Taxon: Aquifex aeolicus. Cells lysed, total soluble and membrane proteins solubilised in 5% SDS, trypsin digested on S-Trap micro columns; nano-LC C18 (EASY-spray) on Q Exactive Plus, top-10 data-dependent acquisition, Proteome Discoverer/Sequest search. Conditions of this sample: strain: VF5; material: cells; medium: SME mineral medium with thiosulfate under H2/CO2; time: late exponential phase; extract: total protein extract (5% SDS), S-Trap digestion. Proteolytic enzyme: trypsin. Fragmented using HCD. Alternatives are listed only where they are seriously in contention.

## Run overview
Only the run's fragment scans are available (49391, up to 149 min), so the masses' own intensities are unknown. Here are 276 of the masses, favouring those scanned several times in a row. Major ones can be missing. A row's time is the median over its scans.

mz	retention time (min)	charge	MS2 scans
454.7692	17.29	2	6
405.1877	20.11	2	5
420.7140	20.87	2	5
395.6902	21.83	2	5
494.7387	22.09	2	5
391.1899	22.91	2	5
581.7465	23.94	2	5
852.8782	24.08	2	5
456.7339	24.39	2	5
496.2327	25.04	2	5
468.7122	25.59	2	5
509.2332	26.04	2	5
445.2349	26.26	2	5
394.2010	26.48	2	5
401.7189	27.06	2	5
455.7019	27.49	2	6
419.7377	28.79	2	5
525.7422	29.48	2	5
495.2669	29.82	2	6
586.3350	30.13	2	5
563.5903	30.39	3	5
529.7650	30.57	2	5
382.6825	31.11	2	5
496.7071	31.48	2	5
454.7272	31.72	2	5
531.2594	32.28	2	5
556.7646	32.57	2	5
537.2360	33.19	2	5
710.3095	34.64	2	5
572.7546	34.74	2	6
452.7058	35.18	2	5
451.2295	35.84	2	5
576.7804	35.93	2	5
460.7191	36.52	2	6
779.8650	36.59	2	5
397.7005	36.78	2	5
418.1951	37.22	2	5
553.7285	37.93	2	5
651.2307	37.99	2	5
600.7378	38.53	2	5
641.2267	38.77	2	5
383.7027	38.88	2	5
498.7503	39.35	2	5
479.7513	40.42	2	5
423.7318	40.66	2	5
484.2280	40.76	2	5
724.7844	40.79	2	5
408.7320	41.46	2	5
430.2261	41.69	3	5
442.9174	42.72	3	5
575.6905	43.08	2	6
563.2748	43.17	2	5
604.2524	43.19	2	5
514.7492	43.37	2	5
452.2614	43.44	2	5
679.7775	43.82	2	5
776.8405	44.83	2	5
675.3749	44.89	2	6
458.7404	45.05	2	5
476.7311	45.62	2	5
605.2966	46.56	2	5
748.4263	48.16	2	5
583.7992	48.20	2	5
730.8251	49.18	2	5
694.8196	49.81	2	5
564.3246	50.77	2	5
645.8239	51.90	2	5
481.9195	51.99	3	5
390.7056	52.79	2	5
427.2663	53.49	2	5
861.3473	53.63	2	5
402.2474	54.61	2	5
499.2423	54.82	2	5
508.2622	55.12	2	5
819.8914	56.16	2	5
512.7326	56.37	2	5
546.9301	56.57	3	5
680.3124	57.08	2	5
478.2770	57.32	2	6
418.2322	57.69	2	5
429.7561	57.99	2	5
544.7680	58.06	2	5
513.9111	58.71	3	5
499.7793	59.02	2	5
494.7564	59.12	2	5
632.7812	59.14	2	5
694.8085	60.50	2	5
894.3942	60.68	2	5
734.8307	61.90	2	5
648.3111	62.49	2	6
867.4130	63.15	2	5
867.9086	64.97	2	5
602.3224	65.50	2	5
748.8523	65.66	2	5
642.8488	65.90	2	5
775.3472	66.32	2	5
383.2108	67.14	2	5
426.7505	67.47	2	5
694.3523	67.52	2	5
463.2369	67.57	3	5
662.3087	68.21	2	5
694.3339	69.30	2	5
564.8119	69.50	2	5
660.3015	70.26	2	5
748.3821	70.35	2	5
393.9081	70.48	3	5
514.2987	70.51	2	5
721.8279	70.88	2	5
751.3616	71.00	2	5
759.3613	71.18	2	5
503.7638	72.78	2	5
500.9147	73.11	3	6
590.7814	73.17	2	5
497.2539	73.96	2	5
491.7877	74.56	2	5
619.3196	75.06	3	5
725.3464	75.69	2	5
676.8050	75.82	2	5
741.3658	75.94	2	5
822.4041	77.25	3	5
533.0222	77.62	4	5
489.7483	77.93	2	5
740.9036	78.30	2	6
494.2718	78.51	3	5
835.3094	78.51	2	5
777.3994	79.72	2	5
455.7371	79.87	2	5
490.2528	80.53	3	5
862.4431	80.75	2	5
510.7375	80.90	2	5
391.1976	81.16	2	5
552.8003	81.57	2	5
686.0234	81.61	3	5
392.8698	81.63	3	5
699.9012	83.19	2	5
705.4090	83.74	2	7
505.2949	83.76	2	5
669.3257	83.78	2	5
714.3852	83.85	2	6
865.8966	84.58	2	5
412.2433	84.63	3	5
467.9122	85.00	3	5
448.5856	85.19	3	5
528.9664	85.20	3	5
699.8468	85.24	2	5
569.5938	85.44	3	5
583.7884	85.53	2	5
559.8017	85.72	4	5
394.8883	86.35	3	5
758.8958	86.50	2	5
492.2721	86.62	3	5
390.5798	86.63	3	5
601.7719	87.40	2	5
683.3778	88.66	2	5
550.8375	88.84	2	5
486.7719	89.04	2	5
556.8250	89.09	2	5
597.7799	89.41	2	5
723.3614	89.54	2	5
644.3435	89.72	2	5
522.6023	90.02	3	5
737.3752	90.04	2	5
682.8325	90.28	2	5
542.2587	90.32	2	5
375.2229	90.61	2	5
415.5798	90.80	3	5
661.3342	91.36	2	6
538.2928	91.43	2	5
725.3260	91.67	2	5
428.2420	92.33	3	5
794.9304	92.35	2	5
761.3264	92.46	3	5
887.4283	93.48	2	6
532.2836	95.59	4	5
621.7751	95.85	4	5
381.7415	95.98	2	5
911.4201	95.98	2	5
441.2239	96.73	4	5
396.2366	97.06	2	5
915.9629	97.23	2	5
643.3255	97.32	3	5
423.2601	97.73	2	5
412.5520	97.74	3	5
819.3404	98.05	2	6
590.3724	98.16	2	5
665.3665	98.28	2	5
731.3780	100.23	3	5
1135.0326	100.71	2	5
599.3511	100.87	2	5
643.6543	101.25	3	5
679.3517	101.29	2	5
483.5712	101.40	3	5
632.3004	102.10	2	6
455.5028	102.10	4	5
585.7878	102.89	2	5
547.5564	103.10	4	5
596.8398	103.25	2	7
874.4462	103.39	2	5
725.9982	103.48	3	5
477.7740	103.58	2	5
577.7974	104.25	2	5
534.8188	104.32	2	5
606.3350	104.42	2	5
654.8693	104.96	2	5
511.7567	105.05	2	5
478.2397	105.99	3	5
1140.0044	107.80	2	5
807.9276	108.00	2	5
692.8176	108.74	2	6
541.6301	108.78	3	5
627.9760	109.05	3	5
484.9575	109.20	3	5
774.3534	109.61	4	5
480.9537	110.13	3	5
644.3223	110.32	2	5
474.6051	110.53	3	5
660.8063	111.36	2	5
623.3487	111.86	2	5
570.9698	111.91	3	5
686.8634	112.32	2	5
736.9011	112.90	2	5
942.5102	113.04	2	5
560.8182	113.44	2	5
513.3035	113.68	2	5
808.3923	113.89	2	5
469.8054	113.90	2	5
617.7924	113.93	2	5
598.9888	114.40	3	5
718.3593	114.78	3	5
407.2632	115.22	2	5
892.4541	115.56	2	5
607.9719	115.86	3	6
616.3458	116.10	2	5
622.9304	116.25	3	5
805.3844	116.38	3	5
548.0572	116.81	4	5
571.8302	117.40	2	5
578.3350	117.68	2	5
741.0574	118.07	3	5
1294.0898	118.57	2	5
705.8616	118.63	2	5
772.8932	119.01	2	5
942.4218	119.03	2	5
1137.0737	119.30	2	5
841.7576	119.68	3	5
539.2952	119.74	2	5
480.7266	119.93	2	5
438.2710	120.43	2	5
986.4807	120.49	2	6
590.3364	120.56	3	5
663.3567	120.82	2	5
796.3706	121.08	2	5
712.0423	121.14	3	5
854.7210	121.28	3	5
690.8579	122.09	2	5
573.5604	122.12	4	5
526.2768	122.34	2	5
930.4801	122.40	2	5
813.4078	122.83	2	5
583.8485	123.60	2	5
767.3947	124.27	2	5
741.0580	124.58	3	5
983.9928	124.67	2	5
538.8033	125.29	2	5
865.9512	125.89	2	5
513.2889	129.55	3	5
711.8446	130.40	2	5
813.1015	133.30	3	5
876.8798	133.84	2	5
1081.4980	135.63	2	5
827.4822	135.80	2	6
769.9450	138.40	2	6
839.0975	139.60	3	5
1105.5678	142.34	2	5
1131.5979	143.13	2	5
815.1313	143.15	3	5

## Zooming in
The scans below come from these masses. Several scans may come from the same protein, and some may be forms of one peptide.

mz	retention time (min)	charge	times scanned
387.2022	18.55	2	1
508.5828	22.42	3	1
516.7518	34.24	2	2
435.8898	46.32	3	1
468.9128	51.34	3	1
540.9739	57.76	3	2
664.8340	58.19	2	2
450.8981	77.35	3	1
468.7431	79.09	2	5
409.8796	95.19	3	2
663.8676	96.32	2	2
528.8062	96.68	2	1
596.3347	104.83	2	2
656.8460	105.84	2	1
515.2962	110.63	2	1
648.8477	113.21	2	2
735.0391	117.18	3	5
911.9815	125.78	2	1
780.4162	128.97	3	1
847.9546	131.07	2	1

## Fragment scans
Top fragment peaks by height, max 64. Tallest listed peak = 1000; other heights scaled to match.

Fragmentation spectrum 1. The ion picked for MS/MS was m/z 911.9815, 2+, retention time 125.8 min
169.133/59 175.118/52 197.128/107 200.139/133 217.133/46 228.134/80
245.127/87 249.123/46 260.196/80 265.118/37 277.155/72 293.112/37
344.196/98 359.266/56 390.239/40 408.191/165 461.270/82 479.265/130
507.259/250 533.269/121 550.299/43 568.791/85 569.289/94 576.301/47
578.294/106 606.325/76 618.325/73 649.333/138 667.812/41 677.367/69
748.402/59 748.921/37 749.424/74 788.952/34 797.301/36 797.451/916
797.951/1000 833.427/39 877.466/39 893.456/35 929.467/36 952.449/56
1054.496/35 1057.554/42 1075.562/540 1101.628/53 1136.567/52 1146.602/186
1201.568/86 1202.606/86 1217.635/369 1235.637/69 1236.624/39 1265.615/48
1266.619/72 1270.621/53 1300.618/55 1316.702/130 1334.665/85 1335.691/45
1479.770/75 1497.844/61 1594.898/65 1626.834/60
ID: VPFYVAAPTSTIDSNIK, near certain
Protein: Methylthioribose-1-phosphate isomerase (mtnA, O67879)
Labelled peaks:
260.196 y2
461.270 y4
576.301 y5
877.466 y8
1075.562 y10
1146.602 y11
1217.635 y12
1316.702 y13
1479.770 y14
1626.834 y15
197.128 b2
344.196 b3
507.259 b4
606.325 b5
677.367 b6
748.402 b7
1057.554 y10-H2O
169.133 a2
479.265 a4
408.191 internal PFY
578.294 internal PFYVA
649.333 internal PFYVAA

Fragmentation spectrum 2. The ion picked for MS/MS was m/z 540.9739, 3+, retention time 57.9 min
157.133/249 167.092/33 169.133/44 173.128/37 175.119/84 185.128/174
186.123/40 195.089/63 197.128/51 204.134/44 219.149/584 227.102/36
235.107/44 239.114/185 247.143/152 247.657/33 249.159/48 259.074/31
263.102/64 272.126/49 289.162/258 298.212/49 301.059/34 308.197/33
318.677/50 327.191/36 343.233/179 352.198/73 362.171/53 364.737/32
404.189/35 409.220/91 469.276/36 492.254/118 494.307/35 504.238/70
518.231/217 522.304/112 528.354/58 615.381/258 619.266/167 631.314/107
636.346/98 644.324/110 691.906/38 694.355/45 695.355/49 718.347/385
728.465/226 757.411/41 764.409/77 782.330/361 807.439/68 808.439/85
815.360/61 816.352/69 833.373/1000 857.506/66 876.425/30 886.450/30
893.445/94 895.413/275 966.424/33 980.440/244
ID: THLGINQELSGKPVK, near certain
Protein: Methylthioribose-1-phosphate isomerase (mtnA, O67879)
Labelled peaks:
343.233 y3
528.354 y5
615.381 y6
308.197 y6^2+
728.465 y7
364.737 y7^2+
857.506 y8
691.906 y13^2+
239.114 b2
352.198 b3
409.220 b4
522.304 b5
636.346 b6
318.677 b6^2+
764.409 b7
893.445 b8
876.425 b8-NH3
494.307 a5

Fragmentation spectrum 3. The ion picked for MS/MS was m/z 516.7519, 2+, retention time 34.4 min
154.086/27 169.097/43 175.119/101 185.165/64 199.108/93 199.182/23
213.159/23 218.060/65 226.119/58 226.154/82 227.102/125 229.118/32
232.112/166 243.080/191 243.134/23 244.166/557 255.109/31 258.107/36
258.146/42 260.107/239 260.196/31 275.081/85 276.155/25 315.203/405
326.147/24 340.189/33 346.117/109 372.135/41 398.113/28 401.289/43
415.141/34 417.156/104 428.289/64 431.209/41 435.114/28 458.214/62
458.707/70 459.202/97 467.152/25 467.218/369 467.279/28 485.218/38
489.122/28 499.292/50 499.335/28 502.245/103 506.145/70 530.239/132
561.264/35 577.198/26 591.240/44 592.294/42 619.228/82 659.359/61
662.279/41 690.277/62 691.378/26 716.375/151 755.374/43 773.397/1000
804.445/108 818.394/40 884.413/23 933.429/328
ID: VC[+57.0215]GGC[+57.0215]AIAPK, near certain
Protein: Methylthioribose-1-phosphate isomerase (mtnA, O67879)
Labelled peaks:
244.166 y2
315.203 y3
428.289 y4
659.359 y6
716.375 y7
773.397 y8
933.429 y9
467.218 y9^2+
260.107 b2
226.154 y2-H2O
458.707 y9-NH3^2+
232.112 a2
169.097 internal AP
218.060 internal C[+57.0215]G
275.081 internal C[+57.0215]GG
346.117 internal GGC[+57.0215]A
435.114 internal C[+57.0215]GGC[+57.0215]

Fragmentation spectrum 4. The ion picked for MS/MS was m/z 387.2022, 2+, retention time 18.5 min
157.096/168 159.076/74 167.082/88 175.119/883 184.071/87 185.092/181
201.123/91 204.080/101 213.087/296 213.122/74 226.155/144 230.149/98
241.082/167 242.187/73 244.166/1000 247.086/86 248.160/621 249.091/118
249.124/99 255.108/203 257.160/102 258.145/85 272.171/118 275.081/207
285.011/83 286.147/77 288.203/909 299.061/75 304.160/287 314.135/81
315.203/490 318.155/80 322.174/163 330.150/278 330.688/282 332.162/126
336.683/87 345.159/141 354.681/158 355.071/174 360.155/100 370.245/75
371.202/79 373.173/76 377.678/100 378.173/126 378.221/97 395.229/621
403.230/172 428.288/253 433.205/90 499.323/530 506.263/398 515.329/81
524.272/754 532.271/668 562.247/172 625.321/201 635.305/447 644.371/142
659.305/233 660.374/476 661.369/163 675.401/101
Against scan 3, this peptide measures about 259.10 Da lighter. Shared peaks include that scan's y2, y3 and y4.
ID: GGC[+57.0215]AIAPK, very likely
Protein: Methylthioribose-1-phosphate isomerase (mtnA, O67879)
Labelled peaks:
244.166 y2
315.203 y3
428.288 y4
499.323 y5
275.081 b3
226.155 y2-H2O
247.086 a3

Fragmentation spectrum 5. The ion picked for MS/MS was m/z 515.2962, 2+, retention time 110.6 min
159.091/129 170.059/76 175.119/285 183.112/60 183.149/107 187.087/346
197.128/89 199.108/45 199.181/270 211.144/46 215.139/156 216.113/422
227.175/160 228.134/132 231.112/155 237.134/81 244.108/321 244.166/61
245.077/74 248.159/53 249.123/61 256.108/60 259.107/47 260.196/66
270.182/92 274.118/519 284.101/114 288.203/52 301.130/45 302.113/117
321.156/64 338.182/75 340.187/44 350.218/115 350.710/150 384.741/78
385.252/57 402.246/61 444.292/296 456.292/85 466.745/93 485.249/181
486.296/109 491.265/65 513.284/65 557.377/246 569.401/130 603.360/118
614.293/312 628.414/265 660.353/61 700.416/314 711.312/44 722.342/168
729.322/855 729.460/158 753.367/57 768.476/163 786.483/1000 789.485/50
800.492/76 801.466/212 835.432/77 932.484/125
ID: GWGTALGVIR, near certain
Protein: Methylthioribose-1-phosphate isomerase (mtnA, O67879)
Labelled peaks:
175.119 y1
288.203 y2
444.292 y4
557.377 y5
628.414 y6
729.460 y7
786.483 y8
244.108 b2
301.130 b3
768.476 y8-H2O
384.741 y8-H2O^2+
216.113 a2
270.182 internal LGV
159.091 imm(W)

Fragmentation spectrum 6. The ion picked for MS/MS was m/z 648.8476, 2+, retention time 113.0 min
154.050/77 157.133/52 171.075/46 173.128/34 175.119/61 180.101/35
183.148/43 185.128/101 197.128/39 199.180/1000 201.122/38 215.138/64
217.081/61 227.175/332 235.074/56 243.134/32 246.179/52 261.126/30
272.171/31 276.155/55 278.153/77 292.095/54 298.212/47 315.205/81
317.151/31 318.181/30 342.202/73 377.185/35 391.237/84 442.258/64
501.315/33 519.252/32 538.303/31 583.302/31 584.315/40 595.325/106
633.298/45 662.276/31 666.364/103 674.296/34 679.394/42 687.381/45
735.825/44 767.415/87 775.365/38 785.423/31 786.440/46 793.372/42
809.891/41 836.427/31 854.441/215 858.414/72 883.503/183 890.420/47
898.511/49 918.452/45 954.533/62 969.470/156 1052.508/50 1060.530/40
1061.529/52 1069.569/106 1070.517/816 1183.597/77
ID: IITDSTAGFLMK, near certain
Protein: Methylthioribose-1-phosphate isomerase (mtnA, O67879)
Labelled peaks:
278.153 y2
391.237 y3
538.303 y4
595.325 y5
666.364 y6
767.415 y7
854.441 y8
969.470 y9
1070.517 y10
1183.597 y11
227.175 b2
261.126 y2-NH3
836.427 y8-H2O
1052.508 y10-H2O
583.302 y11-H2O^2+
199.180 a2
197.128 internal IT-H2O
215.138 internal IT
217.081 internal TD
318.181 internal GFL

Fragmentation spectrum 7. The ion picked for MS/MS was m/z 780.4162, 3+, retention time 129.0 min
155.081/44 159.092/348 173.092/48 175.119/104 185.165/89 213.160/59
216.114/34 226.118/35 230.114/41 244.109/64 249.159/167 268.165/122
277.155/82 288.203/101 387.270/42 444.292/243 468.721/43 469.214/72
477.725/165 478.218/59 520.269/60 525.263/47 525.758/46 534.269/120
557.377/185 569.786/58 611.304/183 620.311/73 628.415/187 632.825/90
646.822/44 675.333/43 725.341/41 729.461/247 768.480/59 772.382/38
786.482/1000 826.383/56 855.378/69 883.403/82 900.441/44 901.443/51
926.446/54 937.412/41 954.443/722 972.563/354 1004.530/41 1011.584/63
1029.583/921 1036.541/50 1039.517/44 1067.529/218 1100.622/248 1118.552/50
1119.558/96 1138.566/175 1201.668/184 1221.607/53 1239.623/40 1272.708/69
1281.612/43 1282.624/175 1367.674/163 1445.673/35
Relative to scan 5, the neutral mass is about 1309.65 Da heavier. Recurring here: scan 5's y1, y2, y4, y5, y6, y7 and y8.
ID: VLTHC[+57.0215]NTGALATAGWGTALGVIR, near certain
Protein: Methylthioribose-1-phosphate isomerase (mtnA, O67879)
Labelled peaks:
175.119 y1
288.203 y2
387.270 y3
444.292 y4
557.377 y5
628.415 y6
729.461 y7
786.482 y8
972.563 y9
1029.583 y10
1100.622 y11
1201.668 y12
1272.708 y13
213.160 b2
725.341 b6
826.383 b7
883.403 b8
954.443 b9
477.725 b9^2+
1067.529 b10
534.269 b10^2+
1138.566 b11
569.786 b11^2+
1239.623 b12
620.311 b12^2+
1367.674 b14
937.412 b9-NH3
468.721 b9-H2O^2+
469.214 b9-NH3^2+
525.263 b10-H2O^2+
525.758 b10-NH3^2+
1221.607 b12-H2O
646.822 b13-H2O^2+
675.333 b14-H2O^2+
185.165 a2
926.446 a9
155.081 internal AT-H2O
173.092 internal AT
216.114 internal GW-CO
230.114 internal TGA
244.109 internal GW
159.092 imm(W)

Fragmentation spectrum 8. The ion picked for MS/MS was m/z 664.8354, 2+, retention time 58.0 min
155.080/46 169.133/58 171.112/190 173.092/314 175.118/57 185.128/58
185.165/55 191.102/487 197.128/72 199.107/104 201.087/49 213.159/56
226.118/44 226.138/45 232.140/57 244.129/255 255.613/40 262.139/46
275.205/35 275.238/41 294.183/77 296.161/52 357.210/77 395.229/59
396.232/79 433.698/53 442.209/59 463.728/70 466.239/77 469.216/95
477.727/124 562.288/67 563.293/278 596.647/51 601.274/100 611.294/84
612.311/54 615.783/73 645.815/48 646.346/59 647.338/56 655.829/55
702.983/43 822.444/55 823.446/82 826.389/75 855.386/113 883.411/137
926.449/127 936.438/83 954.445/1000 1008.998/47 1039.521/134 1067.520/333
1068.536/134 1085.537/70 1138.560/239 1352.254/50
Against scan 7, this peptide measures about 1010.57 Da lighter. Shared peaks include scan 7's b2, b7, b8, b9, b9^2+, b10 and b11. Shifted by that mass: that scan's y12 to 191.102 (y2 here), y13 to 262.139 (y3 here).
ID: VLTHC[+57.0215]NTGALATA, near certain
Protein: Methylthioribose-1-phosphate isomerase (mtnA, O67879)
Labelled peaks:
191.102 y2
262.139 y3
213.159 b2
611.294 b5
826.389 b7
883.411 b8
442.209 b8^2+
954.445 b9
477.727 b9^2+
1067.520 b10
1138.560 b11
173.092 y2-H2O
244.129 y3-H2O
357.210 y4-H2O
433.698 b8-NH3^2+
936.438 b9-H2O
469.216 b9-NH3^2+
185.165 a2
926.449 a9
655.829 precursor-H2O^2+
185.128 internal AL

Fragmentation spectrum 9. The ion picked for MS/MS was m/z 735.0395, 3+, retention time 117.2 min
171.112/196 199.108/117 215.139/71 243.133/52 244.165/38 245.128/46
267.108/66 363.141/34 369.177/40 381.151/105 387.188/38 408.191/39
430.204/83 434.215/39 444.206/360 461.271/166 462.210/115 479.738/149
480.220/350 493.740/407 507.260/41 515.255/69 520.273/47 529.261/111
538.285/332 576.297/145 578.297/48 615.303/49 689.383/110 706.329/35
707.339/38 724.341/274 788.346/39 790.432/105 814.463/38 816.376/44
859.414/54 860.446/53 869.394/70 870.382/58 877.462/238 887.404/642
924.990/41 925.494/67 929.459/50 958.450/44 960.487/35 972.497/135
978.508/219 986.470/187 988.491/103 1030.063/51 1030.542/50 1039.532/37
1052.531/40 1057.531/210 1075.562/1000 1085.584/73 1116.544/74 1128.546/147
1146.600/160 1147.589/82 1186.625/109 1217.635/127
Compared with scan 1, the neutral mass is about 380.15 Da heavier. Shared peaks include that scan's y4, y5, y8, y10, y11 and y12. Moved by the same mass: that scan's b3 to 724.341 (b6 here), b4 to 887.404 (b7 here), b5 to 986.470 (b8 here), b7 to 1128.546 (b10 here).
ID: EHNVPFYVAAPTSTIDSNIK, near certain
Protein: Methylthioribose-1-phosphate isomerase (mtnA, O67879)
Labelled peaks:
461.271 y4
576.297 y5
689.383 y6
790.432 y7
877.462 y8
978.508 y9
1075.562 y10
538.285 y10^2+
1146.600 y11
1217.635 y12
267.108 b2
381.151 b3
480.220 b4
724.341 b6
887.404 b7
444.206 b7^2+
986.470 b8
493.740 b8^2+
529.261 b9^2+
1128.546 b10
707.339 b13^2+
363.141 b3-H2O
462.210 b4-H2O
706.329 b6-H2O
869.394 b7-H2O
870.382 b7-NH3
859.414 a7
171.112 internal VA
199.108 internal PT
215.139 internal TI
245.128 internal PF
387.188 internal PTST
408.191 internal PFY
507.260 internal VPFY
578.297 internal PFYVA

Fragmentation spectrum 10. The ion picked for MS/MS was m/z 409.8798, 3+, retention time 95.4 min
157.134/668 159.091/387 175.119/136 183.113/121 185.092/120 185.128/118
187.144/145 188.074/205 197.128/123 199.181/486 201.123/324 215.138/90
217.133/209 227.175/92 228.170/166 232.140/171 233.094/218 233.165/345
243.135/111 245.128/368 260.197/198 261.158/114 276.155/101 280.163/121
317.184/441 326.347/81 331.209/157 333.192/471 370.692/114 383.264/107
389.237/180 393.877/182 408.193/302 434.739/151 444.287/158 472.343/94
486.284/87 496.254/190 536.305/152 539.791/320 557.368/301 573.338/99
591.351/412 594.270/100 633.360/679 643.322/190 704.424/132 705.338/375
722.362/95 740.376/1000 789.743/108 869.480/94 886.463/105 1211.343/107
ID: MEVKPFYWK, near certain
Protein: Methylthioribose-1-phosphate isomerase (mtnA, O67879)
Labelled peaks:
333.192 y2
496.254 y3
643.322 y4
740.376 y5
370.692 y5^2+
434.739 y6^2+
539.791 y8-H2O^2+
233.094 a2
408.193 internal PFY
594.270 internal PFYW
159.091 imm(W)

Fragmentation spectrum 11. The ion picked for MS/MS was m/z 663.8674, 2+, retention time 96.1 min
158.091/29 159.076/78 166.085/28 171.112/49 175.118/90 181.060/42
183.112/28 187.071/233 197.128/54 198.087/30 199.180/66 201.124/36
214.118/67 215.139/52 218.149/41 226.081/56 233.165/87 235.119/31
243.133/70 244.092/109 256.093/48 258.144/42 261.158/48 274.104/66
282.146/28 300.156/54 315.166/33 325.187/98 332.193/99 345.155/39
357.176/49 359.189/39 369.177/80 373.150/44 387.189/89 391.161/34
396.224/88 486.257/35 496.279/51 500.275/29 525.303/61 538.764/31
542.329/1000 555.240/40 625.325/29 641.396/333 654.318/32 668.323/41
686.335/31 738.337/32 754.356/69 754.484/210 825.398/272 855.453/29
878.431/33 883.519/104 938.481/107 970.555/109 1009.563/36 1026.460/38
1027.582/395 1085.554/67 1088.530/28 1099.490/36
ID: GEIGSEIVPLNAK, near certain
Protein: Methylthioribose-1-phosphate isomerase (mtnA, O67879)
Labelled peaks:
218.149 y2
332.193 y3
542.329 y5
641.396 y6
754.484 y7
883.519 y8
970.555 y9
1027.582 y10
187.071 b2
300.156 b3
357.176 b4
686.335 b7
201.124 y2-NH3
315.166 y3-NH3
525.303 y5-NH3
1009.563 y10-H2O
282.146 b3-H2O
555.240 b6-H2O
668.323 b7-H2O
159.076 a2
171.112 internal IG
197.128 internal VP
215.139 internal EI-CO
243.133 internal EI
256.093 internal GSE-H2O
258.144 internal IGS
274.104 internal GSE
325.187 internal PLN
387.189 internal EIGS
396.224 internal PLNA

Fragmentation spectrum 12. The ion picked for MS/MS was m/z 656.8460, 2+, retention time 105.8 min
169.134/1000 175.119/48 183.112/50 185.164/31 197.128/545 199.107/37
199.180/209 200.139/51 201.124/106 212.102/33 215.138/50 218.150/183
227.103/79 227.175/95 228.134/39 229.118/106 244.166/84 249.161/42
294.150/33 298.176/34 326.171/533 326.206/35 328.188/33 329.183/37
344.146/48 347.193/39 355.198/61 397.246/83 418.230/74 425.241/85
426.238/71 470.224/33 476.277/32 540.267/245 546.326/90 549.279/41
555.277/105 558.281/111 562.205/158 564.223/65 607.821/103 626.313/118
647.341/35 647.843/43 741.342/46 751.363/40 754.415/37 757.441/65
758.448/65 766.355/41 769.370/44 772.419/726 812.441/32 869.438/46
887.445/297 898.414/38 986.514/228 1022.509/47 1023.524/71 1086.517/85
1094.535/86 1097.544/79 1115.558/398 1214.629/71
Compared with scan 6, the neutral mass is about 16.00 Da heavier. The peaks in common include scan 6's b2. Moved by the same mass: that scan's y2 to 294.150, y10 to 1086.517.
ID: IITDSTAGFLM[+15.9949]K, toss-up
Protein: Methylthioribose-1-phosphate isomerase (mtnA, O67879), if the peptide is right
Labelled peaks:
294.150 y2
1086.517 y10
227.175 b2
1022.509 y10-CH4SO
425.241 b4-H2O
199.180 a2
647.843 precursor-H2O^2+

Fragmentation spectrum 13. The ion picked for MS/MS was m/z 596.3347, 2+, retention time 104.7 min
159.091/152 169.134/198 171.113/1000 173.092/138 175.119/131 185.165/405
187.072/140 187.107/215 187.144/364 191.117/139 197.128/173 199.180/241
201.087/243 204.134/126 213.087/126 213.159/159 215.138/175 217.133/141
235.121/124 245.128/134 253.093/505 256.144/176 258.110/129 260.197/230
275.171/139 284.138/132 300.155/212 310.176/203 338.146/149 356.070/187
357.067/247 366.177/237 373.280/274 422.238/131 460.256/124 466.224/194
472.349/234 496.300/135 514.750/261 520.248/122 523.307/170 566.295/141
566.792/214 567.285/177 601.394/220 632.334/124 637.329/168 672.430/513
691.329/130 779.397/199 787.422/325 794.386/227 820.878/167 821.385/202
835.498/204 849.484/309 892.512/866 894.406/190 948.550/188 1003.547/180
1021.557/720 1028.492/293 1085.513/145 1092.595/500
ID: VAEGYAEVLLK, near certain
Protein: Methylthioribose-1-phosphate isomerase (mtnA, O67879)
Labelled peaks:
260.197 y2
373.280 y3
472.349 y4
601.394 y5
672.430 y6
835.498 y7
892.512 y8
1021.557 y9
1092.595 y10
171.113 b2
300.155 b3
1003.547 y9-H2O
258.110 internal AEG

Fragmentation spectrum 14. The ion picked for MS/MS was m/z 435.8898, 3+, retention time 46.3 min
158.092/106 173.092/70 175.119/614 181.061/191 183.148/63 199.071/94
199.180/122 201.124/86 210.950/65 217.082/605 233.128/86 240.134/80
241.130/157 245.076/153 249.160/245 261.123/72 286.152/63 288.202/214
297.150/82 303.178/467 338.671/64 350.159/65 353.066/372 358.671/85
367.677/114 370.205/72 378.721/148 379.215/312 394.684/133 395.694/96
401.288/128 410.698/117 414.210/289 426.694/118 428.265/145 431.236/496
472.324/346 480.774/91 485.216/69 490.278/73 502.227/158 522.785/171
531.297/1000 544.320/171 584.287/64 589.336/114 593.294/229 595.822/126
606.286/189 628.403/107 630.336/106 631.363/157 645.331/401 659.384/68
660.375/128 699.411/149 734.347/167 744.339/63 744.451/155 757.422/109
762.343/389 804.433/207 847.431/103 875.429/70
ID: DETRPYLQGAR, near certain
Protein: Methylthioribose-1-phosphate isomerase (mtnA, O67879)
Labelled peaks:
175.119 y1
303.178 y3
431.236 y4
544.320 y5
804.433 y7
480.774 y8^2+
531.297 y9^2+
595.822 y10^2+
245.076 b2
502.227 b4
762.343 b6
875.429 b7
158.092 y1-NH3
286.152 y3-NH3
414.210 y4-NH3
522.785 y9-NH3^2+
744.339 b6-H2O
217.082 a2
734.347 a6
847.431 a7
233.128 internal PY-CO
261.123 internal PY

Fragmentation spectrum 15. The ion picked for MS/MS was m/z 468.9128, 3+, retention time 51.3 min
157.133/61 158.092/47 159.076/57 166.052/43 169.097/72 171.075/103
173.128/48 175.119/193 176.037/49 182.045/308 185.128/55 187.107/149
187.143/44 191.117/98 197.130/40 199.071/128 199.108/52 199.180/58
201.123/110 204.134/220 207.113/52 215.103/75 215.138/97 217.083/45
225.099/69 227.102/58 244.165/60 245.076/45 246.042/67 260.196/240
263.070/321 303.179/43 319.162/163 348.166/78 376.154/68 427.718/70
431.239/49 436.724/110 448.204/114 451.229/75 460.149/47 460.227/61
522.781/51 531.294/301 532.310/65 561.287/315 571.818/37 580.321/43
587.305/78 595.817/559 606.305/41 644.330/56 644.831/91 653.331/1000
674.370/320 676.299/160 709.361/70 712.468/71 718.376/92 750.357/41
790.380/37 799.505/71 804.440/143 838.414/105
Relative to scan 14, the neutral mass is about 99.07 Da heavier. Shared peaks include that scan's y1, y3, y4, y7, y9^2+ and y10^2+.
ID: VDETRPYLQGAR, near certain
Protein: Methylthioribose-1-phosphate isomerase (mtnA, O67879)
Labelled peaks:
175.119 y1
303.179 y3
431.239 y4
804.440 y7
531.294 y9^2+
595.817 y10^2+
653.331 y11^2+
215.103 b2
158.092 y1-NH3
522.781 y9-NH3^2+
587.305 y10-NH3^2+
644.330 y11-H2O^2+
187.107 a2

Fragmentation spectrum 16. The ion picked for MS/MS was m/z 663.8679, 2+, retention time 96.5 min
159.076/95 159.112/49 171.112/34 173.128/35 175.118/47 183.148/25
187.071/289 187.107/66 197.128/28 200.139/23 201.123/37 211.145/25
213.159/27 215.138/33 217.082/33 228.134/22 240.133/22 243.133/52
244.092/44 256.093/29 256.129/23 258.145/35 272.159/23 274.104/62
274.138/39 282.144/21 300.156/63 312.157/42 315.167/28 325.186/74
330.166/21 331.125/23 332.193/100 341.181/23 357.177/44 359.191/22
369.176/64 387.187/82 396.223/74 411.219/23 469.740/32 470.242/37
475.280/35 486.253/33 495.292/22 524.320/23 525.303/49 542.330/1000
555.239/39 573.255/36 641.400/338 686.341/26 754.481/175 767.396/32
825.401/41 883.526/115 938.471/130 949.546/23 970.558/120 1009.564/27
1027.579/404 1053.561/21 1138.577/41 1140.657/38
The same precursor as scan 11 and at about the same time. Recurring here: scan 11's b7, y3, y5, y6, y7, y8, y9 and y10.
ID: GEIGSEIVPLNAK, near certain
Protein: Methylthioribose-1-phosphate isomerase (mtnA, O67879)
Labelled peaks:
332.193 y3
542.330 y5
641.400 y6
754.481 y7
883.526 y8
970.558 y9
1027.579 y10
1140.657 y11
187.071 b2
300.156 b3
357.177 b4
573.255 b6
686.341 b7
200.139 y2-H2O
201.123 y2-NH3
315.167 y3-NH3
525.303 y5-NH3
1009.564 y10-H2O
282.144 b3-H2O
555.239 b6-H2O
767.396 b8-H2O
159.076 a2
272.159 a3
171.112 internal IG
183.148 internal PL-CO
197.128 internal VP
211.145 internal PL
213.159 internal IV
215.138 internal EI-CO
217.082 internal SE
228.134 internal LN
240.133 internal IGS-H2O
243.133 internal EI
256.093 internal GSE-H2O
258.145 internal IGS
274.104 internal GSE
312.157 internal SEI-H2O
325.186 internal PLN
330.166 internal SEI
387.187 internal EIGS
396.223 internal PLNA

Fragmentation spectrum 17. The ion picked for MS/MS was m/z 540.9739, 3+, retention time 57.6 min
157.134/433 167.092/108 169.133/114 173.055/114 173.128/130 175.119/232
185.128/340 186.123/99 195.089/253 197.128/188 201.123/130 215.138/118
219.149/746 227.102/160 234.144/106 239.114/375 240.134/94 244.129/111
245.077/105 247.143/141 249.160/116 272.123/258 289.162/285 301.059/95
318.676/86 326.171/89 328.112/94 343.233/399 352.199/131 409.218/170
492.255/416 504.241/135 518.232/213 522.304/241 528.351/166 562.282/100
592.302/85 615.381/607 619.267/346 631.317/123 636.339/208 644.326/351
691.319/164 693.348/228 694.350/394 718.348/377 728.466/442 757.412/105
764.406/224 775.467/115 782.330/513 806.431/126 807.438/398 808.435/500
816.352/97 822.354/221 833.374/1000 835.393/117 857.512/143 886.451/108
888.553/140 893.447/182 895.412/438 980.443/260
The same precursor as scan 2 and at about the same time. Recurring here: that scan's b6^2+, b7, b8, y3, y5, y6, y7 and y8.
ID: THLGINQELSGKPVK, near certain
Protein: Methylthioribose-1-phosphate isomerase (mtnA, O67879)
Labelled peaks:
343.233 y3
528.351 y5
615.381 y6
728.466 y7
857.512 y8
239.114 b2
352.199 b3
409.218 b4
522.304 b5
636.339 b6
318.676 b6^2+
764.406 b7
893.447 b8

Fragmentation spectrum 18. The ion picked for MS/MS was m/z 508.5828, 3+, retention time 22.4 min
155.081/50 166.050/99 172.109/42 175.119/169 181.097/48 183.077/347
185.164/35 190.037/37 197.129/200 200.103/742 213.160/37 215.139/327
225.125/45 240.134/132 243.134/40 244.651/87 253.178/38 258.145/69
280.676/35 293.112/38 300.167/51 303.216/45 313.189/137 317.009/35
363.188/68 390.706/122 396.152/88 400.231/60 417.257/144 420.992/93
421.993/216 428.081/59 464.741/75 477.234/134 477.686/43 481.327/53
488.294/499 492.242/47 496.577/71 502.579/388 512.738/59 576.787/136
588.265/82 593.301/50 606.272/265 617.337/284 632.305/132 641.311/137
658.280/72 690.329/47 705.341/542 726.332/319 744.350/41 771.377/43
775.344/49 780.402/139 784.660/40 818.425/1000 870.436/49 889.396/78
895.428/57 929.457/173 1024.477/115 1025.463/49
ID: EIEKEDYEANKR, near certain
Protein: Methylthioribose-1-phosphate isomerase (mtnA, O67879)
Labelled peaks:
175.119 y1
303.216 y2
417.257 y3
488.294 y4
244.651 y4^2+
617.337 y5
780.402 y6
390.706 y6^2+
895.428 y7
1024.477 y8
512.738 y8^2+
576.787 y9^2+
641.311 y10^2+
243.134 b2
744.350 b6
400.231 y3-NH3
300.167 y5-H2O^2+
632.305 y10-H2O^2+
225.125 b2-H2O
726.332 b6-H2O
889.396 b7-H2O
215.139 a2
502.579 precursor-H2O^3+

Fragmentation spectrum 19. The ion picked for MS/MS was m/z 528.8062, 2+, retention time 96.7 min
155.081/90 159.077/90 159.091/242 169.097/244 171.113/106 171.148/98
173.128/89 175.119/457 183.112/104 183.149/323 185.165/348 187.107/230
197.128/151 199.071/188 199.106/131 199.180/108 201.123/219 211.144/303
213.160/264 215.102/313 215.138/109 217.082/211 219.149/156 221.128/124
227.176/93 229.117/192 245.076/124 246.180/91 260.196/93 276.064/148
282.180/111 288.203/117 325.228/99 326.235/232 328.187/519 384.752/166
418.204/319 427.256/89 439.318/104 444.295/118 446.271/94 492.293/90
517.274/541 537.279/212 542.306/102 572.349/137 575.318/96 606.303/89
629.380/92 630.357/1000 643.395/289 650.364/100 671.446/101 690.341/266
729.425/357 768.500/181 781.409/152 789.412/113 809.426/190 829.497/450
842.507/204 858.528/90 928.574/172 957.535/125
ID: VDLVIVGADR, near certain
Protein: Methylthioribose-1-phosphate isomerase (mtnA, O67879)
Labelled peaks:
175.119 y1
418.204 y4
517.274 y5
630.357 y6
729.425 y7
842.507 y8
957.535 y9
215.102 b2
328.187 b3
427.256 b4
187.107 a2

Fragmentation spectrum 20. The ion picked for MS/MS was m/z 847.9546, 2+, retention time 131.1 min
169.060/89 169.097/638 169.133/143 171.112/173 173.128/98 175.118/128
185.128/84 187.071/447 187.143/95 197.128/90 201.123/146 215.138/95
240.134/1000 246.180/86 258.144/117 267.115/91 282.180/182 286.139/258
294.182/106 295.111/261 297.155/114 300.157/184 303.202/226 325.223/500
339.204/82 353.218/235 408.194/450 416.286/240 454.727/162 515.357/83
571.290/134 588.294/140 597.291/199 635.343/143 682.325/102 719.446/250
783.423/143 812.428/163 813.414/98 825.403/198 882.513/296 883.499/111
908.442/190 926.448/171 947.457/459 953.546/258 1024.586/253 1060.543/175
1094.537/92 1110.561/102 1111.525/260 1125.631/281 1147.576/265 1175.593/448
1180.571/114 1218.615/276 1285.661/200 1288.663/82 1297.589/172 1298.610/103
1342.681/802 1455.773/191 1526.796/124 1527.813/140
ID: APAIGC[+57.0215]TAAYGFVLGVK, near certain
Protein: Methylthioribose-1-phosphate isomerase (mtnA, O67879)
Labelled peaks:
246.180 y2
303.202 y3
416.286 y4
515.357 y5
719.446 y7
882.513 y8
953.546 y9
1024.586 y10
1125.631 y11
1285.661 y12
1342.681 y13
1455.773 y14
1526.796 y15
812.428 y16^2+
169.097 b2
240.134 b3
353.218 b4
325.223 a4
282.180 internal PAI
339.204 internal PAIG

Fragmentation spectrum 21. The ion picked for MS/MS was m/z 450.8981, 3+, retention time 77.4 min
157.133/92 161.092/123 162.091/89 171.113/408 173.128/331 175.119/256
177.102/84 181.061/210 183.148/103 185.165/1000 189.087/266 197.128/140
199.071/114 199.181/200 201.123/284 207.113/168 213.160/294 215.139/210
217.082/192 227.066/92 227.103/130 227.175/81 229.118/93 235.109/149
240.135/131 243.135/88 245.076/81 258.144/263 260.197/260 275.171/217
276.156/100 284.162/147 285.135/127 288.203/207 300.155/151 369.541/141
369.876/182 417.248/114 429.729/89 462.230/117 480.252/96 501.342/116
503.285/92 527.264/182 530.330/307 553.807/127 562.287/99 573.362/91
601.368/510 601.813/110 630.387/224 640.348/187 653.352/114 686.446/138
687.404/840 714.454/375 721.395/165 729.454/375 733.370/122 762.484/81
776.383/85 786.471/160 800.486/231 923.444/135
ID: EDPEKVYETLK, very likely
Protein: Methylthioribose-1-phosphate isomerase (mtnA, O67879)
Labelled peaks:
260.197 y2
653.352 y5
553.807 y9^2+
369.541 y9^3+
245.076 b2
227.066 b2-H2O
217.082 a2
369.876 y9^3+ isotope

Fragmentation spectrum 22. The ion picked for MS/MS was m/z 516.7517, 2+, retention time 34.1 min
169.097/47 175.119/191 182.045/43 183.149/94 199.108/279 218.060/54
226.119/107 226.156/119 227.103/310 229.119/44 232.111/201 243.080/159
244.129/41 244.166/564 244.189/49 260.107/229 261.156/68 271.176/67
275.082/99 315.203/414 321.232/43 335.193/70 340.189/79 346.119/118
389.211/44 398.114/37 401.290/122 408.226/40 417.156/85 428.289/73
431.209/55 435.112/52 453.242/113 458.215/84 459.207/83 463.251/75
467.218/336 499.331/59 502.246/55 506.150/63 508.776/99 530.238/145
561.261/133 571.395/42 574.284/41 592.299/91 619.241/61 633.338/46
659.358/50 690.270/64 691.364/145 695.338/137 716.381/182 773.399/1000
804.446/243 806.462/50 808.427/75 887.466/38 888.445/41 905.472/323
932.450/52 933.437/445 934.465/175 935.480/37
Same precursor as scan 3 and at about the same time. The peaks in common include scan 3's y2, y3, y4, y6, y7, y8, y9 and y9^2+.
ID: VC[+57.0215]GGC[+57.0215]AIAPK, near certain
Protein: Methylthioribose-1-phosphate isomerase (mtnA, O67879)
Labelled peaks:
244.166 y2
315.203 y3
428.289 y4
499.331 y5
659.358 y6
716.381 y7
773.399 y8
933.437 y9
467.218 y9^2+
260.107 b2
226.156 y2-H2O
232.111 a2
169.097 internal AP
218.060 internal C[+57.0215]G
275.082 internal C[+57.0215]GG
346.119 internal GGC[+57.0215]A
435.112 internal C[+57.0215]GGC[+57.0215]

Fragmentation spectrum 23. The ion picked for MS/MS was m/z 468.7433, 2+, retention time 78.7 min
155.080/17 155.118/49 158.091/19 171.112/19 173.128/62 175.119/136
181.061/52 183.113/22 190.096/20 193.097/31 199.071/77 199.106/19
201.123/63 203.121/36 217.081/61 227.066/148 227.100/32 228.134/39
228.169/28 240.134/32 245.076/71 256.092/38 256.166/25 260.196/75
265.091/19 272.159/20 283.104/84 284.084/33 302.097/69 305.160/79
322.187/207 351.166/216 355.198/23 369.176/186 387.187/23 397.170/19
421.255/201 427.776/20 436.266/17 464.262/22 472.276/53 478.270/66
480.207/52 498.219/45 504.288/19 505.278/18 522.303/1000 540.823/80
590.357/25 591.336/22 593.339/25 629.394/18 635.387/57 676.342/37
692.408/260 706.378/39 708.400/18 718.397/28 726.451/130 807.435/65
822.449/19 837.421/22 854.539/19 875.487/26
ID: unidentified

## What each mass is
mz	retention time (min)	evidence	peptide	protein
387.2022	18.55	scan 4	GGC[+57.0215]AIAPK	mtnA
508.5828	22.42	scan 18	EIEKEDYEANKR	mtnA
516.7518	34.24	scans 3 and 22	VC[+57.0215]GGC[+57.0215]AIAPK	mtnA
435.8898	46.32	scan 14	DETRPYLQGAR	mtnA
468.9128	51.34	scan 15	VDETRPYLQGAR	mtnA
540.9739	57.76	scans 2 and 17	THLGINQELSGKPVK	mtnA
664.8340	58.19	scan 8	VLTHC[+57.0215]NTGALATA	mtnA
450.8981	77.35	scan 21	EDPEKVYETLK	mtnA
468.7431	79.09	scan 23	no label	-
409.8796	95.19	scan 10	MEVKPFYWK	mtnA
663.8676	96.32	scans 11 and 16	GEIGSEIVPLNAK	mtnA
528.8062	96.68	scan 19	VDLVIVGADR	mtnA
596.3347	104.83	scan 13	VAEGYAEVLLK	mtnA
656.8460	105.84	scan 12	IITDSTAGFLM[+15.9949]K (uncertain)	mtnA, if the peptide is right
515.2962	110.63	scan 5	GWGTALGVIR	mtnA
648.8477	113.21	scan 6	IITDSTAGFLMK	mtnA
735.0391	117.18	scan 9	EHNVPFYVAAPTSTIDSNIK	mtnA
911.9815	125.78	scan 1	VPFYVAAPTSTIDSNIK	mtnA
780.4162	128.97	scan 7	VLTHC[+57.0215]NTGALATAGWGTALGVIR	mtnA
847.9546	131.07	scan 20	APAIGC[+57.0215]TAAYGFVLGVK	mtnA

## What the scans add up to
- Scans 1, 2, 3, 4, 5, 6, 7, 8, 9, 10, 11, 13, 14, 15, 16, 17, 18, 19, 20, 21 and 22: 18 peptides of Methylthioribose-1-phosphate isomerase (mtnA, O67879). These scans cover residues 5-30, 131-139, 178-194, 198-208, 240-251, 253-288, 301-312, 327-338, 342-351, 373-392 and 409-418 of its 456 residues. Scan 12 may belong here too.